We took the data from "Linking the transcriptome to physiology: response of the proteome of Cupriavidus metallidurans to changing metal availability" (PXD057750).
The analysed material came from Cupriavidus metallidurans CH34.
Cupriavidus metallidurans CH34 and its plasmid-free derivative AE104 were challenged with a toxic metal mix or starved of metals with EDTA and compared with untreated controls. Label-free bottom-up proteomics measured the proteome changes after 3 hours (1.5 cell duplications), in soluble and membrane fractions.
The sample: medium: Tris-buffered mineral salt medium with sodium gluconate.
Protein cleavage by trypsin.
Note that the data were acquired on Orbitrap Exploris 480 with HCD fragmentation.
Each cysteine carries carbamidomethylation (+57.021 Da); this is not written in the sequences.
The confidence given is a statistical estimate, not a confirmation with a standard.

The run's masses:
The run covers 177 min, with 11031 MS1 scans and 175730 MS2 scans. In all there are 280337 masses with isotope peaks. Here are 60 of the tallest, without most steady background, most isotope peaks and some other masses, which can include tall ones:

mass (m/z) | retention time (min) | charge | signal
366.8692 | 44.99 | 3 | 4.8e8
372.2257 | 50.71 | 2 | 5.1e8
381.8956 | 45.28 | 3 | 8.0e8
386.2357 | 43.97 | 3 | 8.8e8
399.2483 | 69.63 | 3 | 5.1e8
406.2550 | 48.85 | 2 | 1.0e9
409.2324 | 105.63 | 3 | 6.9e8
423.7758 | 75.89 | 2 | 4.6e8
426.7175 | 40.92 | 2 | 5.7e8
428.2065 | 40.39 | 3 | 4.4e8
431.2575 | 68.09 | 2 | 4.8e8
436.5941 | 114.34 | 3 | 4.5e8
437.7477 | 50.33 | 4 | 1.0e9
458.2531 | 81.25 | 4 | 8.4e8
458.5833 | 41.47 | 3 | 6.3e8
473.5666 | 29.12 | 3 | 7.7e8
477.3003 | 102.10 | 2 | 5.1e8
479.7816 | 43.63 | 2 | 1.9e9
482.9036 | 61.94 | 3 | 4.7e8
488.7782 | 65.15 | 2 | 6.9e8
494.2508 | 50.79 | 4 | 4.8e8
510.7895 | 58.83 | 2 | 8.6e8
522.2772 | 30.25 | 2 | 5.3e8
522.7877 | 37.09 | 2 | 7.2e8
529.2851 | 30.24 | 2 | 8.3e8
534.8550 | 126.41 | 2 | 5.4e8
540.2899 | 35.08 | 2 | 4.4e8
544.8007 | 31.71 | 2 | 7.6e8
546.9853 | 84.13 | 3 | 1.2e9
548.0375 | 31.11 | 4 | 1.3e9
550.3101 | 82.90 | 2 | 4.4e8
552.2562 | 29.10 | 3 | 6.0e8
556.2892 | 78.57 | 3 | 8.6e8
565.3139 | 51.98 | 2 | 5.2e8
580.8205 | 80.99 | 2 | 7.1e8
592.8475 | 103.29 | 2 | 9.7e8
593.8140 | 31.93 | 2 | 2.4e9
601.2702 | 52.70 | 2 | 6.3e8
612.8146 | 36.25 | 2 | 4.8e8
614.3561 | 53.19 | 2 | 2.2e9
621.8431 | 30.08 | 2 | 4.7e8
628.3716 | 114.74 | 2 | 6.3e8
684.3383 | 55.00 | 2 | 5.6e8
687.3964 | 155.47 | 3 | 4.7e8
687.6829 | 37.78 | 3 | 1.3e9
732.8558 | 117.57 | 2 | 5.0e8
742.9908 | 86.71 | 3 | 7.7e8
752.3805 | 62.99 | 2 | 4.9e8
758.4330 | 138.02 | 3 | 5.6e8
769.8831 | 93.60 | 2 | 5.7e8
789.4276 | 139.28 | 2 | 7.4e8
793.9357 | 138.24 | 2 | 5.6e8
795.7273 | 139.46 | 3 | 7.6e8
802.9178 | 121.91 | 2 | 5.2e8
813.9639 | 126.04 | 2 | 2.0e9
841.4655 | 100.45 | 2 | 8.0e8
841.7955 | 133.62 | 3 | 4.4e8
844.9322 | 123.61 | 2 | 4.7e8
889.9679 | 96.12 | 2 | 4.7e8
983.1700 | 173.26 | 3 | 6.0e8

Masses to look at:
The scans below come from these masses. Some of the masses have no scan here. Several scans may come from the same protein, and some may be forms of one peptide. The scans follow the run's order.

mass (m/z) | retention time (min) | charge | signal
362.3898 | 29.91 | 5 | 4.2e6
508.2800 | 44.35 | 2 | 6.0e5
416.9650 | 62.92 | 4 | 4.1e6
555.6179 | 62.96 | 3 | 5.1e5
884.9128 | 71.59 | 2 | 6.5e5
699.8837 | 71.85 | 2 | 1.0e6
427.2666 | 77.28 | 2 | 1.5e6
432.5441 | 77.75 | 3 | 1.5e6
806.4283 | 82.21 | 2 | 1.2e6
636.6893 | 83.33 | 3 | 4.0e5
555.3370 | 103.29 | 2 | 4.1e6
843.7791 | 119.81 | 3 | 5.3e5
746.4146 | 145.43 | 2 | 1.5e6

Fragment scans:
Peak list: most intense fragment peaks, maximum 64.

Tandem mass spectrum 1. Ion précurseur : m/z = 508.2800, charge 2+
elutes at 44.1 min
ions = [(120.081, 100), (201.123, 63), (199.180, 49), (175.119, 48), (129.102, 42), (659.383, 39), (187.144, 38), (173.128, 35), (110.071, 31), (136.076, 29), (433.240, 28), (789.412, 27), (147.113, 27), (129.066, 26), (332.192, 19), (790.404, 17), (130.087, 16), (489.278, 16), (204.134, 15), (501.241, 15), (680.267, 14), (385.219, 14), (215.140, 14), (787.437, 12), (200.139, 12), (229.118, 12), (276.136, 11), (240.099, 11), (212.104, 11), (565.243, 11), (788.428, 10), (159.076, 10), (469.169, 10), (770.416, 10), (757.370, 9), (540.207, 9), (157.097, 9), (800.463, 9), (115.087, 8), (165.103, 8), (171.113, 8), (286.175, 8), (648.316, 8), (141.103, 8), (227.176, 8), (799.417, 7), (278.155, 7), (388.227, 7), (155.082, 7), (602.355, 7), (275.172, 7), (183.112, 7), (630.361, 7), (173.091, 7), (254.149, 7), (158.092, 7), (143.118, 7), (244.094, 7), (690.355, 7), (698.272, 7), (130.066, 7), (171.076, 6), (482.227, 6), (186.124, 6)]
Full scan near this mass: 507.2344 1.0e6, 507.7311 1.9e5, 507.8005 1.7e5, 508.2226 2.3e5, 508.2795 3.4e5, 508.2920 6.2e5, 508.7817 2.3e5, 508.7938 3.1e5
Peaks accounted for:
| m/z | ion |
|---|---|
| 175.12 | y1 |
| 388.23 | y3 |
| 489.28 | y4 |
| 659.38 | y6 |
| 787.44 | y7 |
| 229.12 | b2 |
| 158.09 | y1-NH3 |
| 770.42 | y7-NH3 |
| 385.22 | y7-H2O++ |
| 201.12 | a2 |
Ranking:
1. DIQGITVNR: 0.99
Protein: NAD(P)/FAD-dependent oxidoreductase (Rmet_1600, Q1LMZ3)
Likely co-fragmented peptide: TLAVALNQGK, 2+, precursor 507.80. Ions: y1 147.11, y2 204.13, b2 215.14, b3 286.18, y3 332.19, y6 630.36, y8 800.46

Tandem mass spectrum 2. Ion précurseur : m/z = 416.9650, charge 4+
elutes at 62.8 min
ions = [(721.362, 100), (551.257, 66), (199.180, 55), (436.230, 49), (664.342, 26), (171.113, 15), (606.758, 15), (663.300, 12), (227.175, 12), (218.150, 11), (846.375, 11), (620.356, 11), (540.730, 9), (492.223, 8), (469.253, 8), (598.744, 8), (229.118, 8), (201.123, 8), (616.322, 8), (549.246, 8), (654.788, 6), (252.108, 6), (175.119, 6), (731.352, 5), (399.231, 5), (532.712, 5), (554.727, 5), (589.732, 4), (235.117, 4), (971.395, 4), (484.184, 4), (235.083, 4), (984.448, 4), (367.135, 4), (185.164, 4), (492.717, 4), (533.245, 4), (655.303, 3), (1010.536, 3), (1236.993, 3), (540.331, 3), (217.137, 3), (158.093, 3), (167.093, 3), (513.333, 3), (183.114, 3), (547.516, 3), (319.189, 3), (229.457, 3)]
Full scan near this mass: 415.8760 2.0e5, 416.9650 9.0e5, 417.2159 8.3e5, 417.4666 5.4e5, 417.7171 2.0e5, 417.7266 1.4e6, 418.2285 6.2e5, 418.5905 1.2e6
Peaks accounted for:
| m/z | ion |
|---|---|
| 218.15 | y2 |
| 469.25 | y5 |
| 616.32 | y6 |
| 731.35 | y7 |
| 846.38 | y8 |
| 492.22 | y9++ |
| 549.25 | y10++ |
| 606.76 | y11++ |
| 663.30 | y12++ |
| 227.18 | b2 |
| 201.12 | y2-NH3 |
| 540.73 | y10-NH3++ |
| 654.79 | y12-NH3++ |
| 199.18 | a2 |
| 367.14 | int(DNH) |
Ranking:
1. ILILDNHDDFGGHAK: 0.99
Protein: NAD(P)/FAD-dependent oxidoreductase (Rmet_1600, Q1LMZ3)

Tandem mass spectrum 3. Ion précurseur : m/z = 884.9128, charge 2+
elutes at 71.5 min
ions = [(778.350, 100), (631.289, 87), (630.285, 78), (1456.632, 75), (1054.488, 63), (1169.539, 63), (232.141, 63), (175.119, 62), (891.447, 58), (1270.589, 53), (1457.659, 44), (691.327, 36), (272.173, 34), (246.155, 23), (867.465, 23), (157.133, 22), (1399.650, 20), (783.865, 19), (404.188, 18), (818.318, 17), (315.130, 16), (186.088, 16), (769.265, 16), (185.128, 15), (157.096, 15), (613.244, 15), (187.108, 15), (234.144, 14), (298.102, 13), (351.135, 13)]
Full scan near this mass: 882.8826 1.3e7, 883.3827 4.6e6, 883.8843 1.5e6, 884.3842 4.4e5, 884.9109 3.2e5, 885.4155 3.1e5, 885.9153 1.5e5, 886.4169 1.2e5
Peaks accounted for:
| m/z | ion |
|---|---|
| 175.12 | y1 |
| 246.16 | y2 |
| 691.33 | y7 |
| 778.35 | y8 |
| 891.45 | y9 |
| 1054.49 | y10 |
| 1169.54 | y11 |
| 1270.59 | y12 |
| 1456.63 | y14 |
| 185.13 | b2 |
| 157.13 | a2 |
| 186.09 | int(QG) |
| 315.13 | int(QGE) |
Ranking:
1. LAQGETDYLSGMAGEAR: 0.99
Protein: NAD(P)/FAD-dependent oxidoreductase (Rmet_1600, Q1LMZ3)

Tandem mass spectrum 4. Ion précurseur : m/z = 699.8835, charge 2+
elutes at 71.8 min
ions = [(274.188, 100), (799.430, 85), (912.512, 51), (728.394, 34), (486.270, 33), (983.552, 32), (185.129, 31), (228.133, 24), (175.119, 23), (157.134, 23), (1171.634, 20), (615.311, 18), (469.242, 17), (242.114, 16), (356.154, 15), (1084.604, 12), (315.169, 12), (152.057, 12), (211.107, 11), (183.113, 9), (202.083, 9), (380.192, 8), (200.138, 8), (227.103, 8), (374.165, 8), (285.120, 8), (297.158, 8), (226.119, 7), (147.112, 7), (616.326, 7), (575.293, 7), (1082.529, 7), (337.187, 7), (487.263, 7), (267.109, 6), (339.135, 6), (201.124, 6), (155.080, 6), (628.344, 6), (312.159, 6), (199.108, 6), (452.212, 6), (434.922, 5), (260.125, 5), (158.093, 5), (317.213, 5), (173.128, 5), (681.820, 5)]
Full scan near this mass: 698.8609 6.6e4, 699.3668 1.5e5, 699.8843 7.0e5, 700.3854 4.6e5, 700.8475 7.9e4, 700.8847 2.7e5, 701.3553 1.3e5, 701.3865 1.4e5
Peaks accounted for:
| m/z | ion |
|---|---|
| 175.12 | y1 |
| 274.19 | y2 |
| 486.27 | y4 |
| 615.31 | y5 |
| 728.39 | y6 |
| 799.43 | y7 |
| 912.51 | y8 |
| 983.55 | y9 |
| 1084.60 | y10 |
| 1171.63 | y11 |
| 228.13 | b2 |
| 315.17 | b3 |
| 158.09 | y1-NH3 |
| 211.11 | b2-NH3 |
| 297.16 | b3-H2O |
| 469.24 | b5-H2O |
| 200.14 | a2 |
| 157.13 | int(AI-CO) |
| 185.13 | int(AI) |
| 199.11 | int(EP-CO) |
| 202.08 | int(NS) |
| 227.10 | int(EP) |
| 242.11 | int(STA-H2O) |
| 260.13 | int(STA) |
| 374.17 | int(NSTA) |
Ranking:
1. LNSTAIAIEPDVR: 0.99
Protein: NAD(P)/FAD-dependent oxidoreductase (Rmet_1600, Q1LMZ3)

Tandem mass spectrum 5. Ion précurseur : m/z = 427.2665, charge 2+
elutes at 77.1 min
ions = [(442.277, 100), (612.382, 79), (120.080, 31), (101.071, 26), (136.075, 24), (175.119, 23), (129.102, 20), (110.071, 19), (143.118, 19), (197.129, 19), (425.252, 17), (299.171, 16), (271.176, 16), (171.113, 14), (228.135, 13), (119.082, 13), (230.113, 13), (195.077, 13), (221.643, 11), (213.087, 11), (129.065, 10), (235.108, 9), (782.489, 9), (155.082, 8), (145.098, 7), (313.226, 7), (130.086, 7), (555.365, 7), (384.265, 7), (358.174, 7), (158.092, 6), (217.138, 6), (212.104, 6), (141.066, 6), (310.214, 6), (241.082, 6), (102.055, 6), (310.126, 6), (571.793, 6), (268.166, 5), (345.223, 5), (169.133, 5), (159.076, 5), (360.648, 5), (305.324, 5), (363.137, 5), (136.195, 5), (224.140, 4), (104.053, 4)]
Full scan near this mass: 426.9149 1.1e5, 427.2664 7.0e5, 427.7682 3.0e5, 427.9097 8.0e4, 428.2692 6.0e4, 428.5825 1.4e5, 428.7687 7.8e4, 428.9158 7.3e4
Peaks accounted for:
| m/z | ion |
|---|---|
| 175.12 | y1 |
| 345.22 | y3 |
| 442.28 | y4 |
| 221.64 | y4++ |
| 555.37 | y5 |
| 612.38 | y6 |
| 782.49 | y8 |
| 129.07 | b2 |
| 299.17 | b4 |
| 158.09 | y1-NH3 |
| 271.18 | y2-NH3 |
| 425.25 | y4-NH3 |
| 224.14 | b3-H2O |
| 101.07 | a2 |
| 143.12 | int(GL-CO) |
| 155.08 | int(PG) |
| 171.11 | int(GL) |
| 228.14 | int(GLG) |
| 268.17 | int(GLP) |
Ranking:
1. AGLGLPGLR: 0.99
Protein: NAD(P)/FAD-dependent oxidoreductase (Rmet_1600, Q1LMZ3)

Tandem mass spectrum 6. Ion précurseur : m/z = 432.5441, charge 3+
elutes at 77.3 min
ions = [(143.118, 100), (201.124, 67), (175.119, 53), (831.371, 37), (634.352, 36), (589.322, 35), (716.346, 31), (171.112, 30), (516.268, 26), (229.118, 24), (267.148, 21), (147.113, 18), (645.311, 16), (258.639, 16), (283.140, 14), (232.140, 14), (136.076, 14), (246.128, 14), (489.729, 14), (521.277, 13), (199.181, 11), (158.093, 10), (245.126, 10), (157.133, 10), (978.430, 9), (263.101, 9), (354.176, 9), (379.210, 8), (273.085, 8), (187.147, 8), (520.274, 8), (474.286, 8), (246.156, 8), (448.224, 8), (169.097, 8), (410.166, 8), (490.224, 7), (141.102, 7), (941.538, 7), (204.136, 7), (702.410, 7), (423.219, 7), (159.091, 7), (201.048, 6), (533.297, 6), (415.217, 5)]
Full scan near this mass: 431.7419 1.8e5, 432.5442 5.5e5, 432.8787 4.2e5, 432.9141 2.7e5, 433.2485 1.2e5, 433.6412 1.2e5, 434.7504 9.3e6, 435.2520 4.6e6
Peaks accounted for:
| m/z | ion |
|---|---|
| 175.12 | y1 |
| 232.14 | y2 |
| 379.21 | y3 |
| 516.27 | y4 |
| 258.64 | y4++ |
| 645.31 | y5 |
| 716.35 | y6 |
| 831.37 | y7 |
| 978.43 | y8 |
| 489.73 | y8++ |
| 171.11 | b2 |
| 158.09 | y1-NH3 |
| 143.12 | a2 |
| 263.10 | int(FD) |
Ranking:
1. AVFFDAEHFGR: 0.99
Protein: NAD(P)/FAD-dependent oxidoreductase (Rmet_1600, Q1LMZ3)

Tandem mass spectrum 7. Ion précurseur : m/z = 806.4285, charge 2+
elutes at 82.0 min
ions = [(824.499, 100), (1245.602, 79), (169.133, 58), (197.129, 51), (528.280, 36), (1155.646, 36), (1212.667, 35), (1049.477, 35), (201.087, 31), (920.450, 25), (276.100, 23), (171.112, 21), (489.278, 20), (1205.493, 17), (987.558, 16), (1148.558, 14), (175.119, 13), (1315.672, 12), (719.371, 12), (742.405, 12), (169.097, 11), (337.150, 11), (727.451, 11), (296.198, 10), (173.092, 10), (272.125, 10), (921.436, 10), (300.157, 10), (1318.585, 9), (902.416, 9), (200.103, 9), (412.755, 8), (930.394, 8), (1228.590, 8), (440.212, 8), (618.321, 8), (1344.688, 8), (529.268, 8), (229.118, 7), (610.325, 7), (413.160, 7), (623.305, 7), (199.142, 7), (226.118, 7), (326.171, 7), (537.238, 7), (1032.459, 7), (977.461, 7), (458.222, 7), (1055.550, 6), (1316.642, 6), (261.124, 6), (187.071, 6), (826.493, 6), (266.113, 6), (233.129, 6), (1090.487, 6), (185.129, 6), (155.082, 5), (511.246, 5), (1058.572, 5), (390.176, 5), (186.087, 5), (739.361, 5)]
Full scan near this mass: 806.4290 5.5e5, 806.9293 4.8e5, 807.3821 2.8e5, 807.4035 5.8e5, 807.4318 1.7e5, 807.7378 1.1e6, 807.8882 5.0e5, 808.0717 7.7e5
Peaks accounted for:
| m/z | ion |
|---|---|
| 175.12 | y1 |
| 727.45 | y7 |
| 824.50 | y8 |
| 412.76 | y8++ |
| 987.56 | y9 |
| 1155.65 | y11 |
| 1212.67 | y12 |
| 201.09 | b2 |
| 272.13 | b3 |
| 537.24 | b6-NH3 |
| 1148.56 | b12-H2O |
| 173.09 | a2 |
| 226.12 | int(GPA) |
Ranking:
1. AEAQGPAYPPALTGLR: 0.99
Protein: NAD(P)/FAD-dependent oxidoreductase (Rmet_1600, Q1LMZ3)

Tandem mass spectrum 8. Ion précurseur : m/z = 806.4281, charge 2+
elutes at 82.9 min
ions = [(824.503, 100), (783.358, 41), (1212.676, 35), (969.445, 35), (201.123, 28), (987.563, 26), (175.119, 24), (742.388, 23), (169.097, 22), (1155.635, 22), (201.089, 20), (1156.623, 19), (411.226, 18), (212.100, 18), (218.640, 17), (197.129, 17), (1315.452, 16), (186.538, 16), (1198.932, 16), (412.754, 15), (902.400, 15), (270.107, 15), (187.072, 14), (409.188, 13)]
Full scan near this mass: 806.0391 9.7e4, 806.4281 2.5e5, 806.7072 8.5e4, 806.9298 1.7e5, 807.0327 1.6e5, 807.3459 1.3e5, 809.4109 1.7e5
The same precursor as scan 7. Recurring here: that scan's b2, y1, y8, y8++, y9, y11 and y12.
Peaks accounted for:
| m/z | ion |
|---|---|
| 175.12 | y1 |
| 824.50 | y8 |
| 412.75 | y8++ |
| 987.56 | y9 |
| 1155.64 | y11 |
| 1212.68 | y12 |
| 201.09 | b2 |
| 169.10 | int(PA) |
Ranking:
1. AEAQGPAYPPALTGLR: 0.90
Protein: NAD(P)/FAD-dependent oxidoreductase (Rmet_1600, Q1LMZ3)

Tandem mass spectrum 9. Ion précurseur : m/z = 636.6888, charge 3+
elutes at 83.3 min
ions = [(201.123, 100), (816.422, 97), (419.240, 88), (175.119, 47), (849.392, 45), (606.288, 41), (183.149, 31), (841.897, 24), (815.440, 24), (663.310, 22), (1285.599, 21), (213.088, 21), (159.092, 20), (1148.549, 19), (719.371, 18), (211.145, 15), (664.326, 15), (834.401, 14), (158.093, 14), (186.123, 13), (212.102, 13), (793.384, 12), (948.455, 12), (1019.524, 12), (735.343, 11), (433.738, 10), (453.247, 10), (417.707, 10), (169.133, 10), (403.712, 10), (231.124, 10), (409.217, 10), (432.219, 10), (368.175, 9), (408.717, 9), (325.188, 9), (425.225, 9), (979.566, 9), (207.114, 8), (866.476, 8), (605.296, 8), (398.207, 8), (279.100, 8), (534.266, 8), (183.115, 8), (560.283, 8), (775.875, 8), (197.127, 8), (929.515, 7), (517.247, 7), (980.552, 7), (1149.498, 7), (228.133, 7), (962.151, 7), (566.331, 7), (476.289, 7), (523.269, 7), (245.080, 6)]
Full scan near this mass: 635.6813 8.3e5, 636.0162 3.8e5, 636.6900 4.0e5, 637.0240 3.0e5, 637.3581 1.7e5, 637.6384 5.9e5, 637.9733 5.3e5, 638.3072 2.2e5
Peaks accounted for: none
Ranking: not identified

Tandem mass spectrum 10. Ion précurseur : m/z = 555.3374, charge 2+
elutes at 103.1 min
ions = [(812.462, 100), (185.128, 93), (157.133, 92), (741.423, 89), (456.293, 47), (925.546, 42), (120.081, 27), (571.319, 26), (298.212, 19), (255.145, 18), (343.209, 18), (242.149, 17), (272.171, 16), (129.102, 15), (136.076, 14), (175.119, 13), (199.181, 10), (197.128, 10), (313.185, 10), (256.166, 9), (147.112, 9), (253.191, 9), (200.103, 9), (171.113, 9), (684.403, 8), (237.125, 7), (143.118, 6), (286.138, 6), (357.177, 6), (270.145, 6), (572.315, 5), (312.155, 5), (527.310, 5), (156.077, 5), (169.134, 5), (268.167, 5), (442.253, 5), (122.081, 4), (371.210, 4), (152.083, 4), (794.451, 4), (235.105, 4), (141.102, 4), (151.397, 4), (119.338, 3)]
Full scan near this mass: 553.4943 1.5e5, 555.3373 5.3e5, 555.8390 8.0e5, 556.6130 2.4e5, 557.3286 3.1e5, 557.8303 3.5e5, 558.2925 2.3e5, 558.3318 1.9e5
Peaks accounted for:
| m/z | ion |
|---|---|
| 175.12 | y1 |
| 272.17 | y2 |
| 343.21 | y3 |
| 456.29 | y4 |
| 571.32 | y5 |
| 684.40 | y6 |
| 741.42 | y7 |
| 812.46 | y8 |
| 925.55 | y9 |
| 185.13 | b2 |
| 298.21 | b3 |
| 255.15 | y2-NH3 |
| 794.45 | y8-H2O |
| 157.13 | a2 |
| 143.12 | int(GL-CO) |
| 171.11 | int(GL) |
| 242.15 | int(LAG) |
| 286.14 | int(GLD) |
| 357.18 | int(AGLD) |
Ranking:
1. ALLAGLDLAPR: 0.99
Protein: NAD(P)/FAD-dependent oxidoreductase (Rmet_1600, Q1LMZ3)

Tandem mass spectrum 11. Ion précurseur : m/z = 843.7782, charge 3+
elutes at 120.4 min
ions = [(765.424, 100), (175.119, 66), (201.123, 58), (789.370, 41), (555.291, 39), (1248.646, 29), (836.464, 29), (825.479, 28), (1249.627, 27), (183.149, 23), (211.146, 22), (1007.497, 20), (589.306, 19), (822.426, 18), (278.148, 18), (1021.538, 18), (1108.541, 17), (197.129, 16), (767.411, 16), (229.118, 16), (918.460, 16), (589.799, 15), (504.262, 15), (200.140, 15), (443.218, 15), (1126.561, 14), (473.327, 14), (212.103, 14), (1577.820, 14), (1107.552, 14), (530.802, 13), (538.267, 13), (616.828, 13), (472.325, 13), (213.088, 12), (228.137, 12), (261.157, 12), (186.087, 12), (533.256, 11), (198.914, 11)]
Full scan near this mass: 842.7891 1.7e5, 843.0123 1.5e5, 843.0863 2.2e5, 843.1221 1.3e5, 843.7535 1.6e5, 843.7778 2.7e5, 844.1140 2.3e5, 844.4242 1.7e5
Peaks accounted for:
| m/z | ion |
|---|---|
| 175.12 | y1 |
| 555.29 | y5 |
| 278.15 | y5++ |
| 765.42 | y7 |
| 836.46 | y8 |
| 1021.54 | y10 |
| 186.09 | b2 |
| 1007.50 | b10 |
| 589.31 | b12++ |
| 1248.65 | b13 |
| 538.27 | y5-NH3 |
| 183.15 | int(PL-CO) |
| 200.14 | int(LN-CO) |
| 201.12 | int(DL-CO) |
| 211.15 | int(PL) |
| 228.14 | int(LN) |
| 229.12 | int(DL) |
Ranking:
1. NAGVRPAPEDLGAFLNAAPLPPADR: 0.90
Protein: NAD(P)/FAD-dependent oxidoreductase (Rmet_1600, Q1LMZ3)

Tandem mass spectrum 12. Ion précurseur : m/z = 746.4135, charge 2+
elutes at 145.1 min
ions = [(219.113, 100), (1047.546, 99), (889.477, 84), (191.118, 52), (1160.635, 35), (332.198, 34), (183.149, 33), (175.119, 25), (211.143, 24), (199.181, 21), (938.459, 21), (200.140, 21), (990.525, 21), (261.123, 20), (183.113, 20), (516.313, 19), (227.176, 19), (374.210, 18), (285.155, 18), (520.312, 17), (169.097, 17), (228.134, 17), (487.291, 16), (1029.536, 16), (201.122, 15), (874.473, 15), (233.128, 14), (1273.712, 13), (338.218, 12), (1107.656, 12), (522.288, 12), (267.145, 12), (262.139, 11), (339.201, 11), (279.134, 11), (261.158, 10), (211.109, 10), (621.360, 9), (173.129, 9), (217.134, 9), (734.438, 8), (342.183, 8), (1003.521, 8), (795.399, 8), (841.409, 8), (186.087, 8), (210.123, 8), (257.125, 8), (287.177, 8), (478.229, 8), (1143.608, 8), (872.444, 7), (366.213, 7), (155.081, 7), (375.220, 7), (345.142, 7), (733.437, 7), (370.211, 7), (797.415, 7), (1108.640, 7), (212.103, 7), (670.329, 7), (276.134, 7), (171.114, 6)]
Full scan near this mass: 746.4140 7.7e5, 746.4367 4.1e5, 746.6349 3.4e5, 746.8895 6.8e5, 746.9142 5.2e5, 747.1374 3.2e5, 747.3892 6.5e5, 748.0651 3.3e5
Peaks accounted for:
| m/z | ion |
|---|---|
| 175.12 | y1 |
| 516.31 | y4 |
| 889.48 | y7 |
| 990.53 | y8 |
| 1047.55 | y9 |
| 1160.64 | y10 |
| 1273.71 | y11 |
| 219.11 | b2 |
| 332.20 | b3 |
| 872.44 | y7-NH3 |
| 1029.54 | y9-H2O |
| 1143.61 | y10-NH3 |
| 191.12 | a2 |
| 171.11 | int(LG) |
| 199.18 | int(LL-CO) |
| 227.18 | int(LL) |
| 261.16 | int(FL) |
Ranking:
1. AFLLGTPFEVLER: 0.99
Protein: NAD(P)/FAD-dependent oxidoreductase (Rmet_1600, Q1LMZ3)

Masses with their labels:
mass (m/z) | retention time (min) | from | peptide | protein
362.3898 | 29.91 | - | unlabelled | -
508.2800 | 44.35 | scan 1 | DIQGITVNR | NAD(P)/FAD-dependent oxidoreductase (Q1LMZ3)
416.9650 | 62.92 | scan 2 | ILILDNHDDFGGHAK | NAD(P)/FAD-dependent oxidoreductase (Q1LMZ3)
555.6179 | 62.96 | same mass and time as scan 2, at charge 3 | ILILDNHDDFGGHAK | NAD(P)/FAD-dependent oxidoreductase (Q1LMZ3)
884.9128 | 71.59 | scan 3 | LAQGETDYLSGMAGEAR | NAD(P)/FAD-dependent oxidoreductase (Q1LMZ3)
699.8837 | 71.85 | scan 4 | LNSTAIAIEPDVR | NAD(P)/FAD-dependent oxidoreductase (Q1LMZ3)
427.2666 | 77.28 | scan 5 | AGLGLPGLR | NAD(P)/FAD-dependent oxidoreductase (Q1LMZ3)
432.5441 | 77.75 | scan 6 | AVFFDAEHFGR | NAD(P)/FAD-dependent oxidoreductase (Q1LMZ3)
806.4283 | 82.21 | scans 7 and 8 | AEAQGPAYPPALTGLR | NAD(P)/FAD-dependent oxidoreductase (Q1LMZ3)
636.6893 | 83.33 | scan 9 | unlabelled | -
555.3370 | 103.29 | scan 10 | ALLAGLDLAPR | NAD(P)/FAD-dependent oxidoreductase (Q1LMZ3)
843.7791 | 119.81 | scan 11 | NAGVRPAPEDLGAFLNAAPLPPADR | NAD(P)/FAD-dependent oxidoreductase (Q1LMZ3)
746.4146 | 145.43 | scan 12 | AFLLGTPFEVLER | NAD(P)/FAD-dependent oxidoreductase (Q1LMZ3)

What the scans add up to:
- Scans 1, 2, 3, 4, 5, 6, 7, 8, 10, 11 and 12: 10 peptides of NAD(P)/FAD-dependent oxidoreductase (Rmet_1600, Q1LMZ3). These scans cover residues 29-44, 101-115, 147-157, 174-184, 201-225, 231-247, 264-272, 372-384, 506-518 and 538-546 of its 610 residues.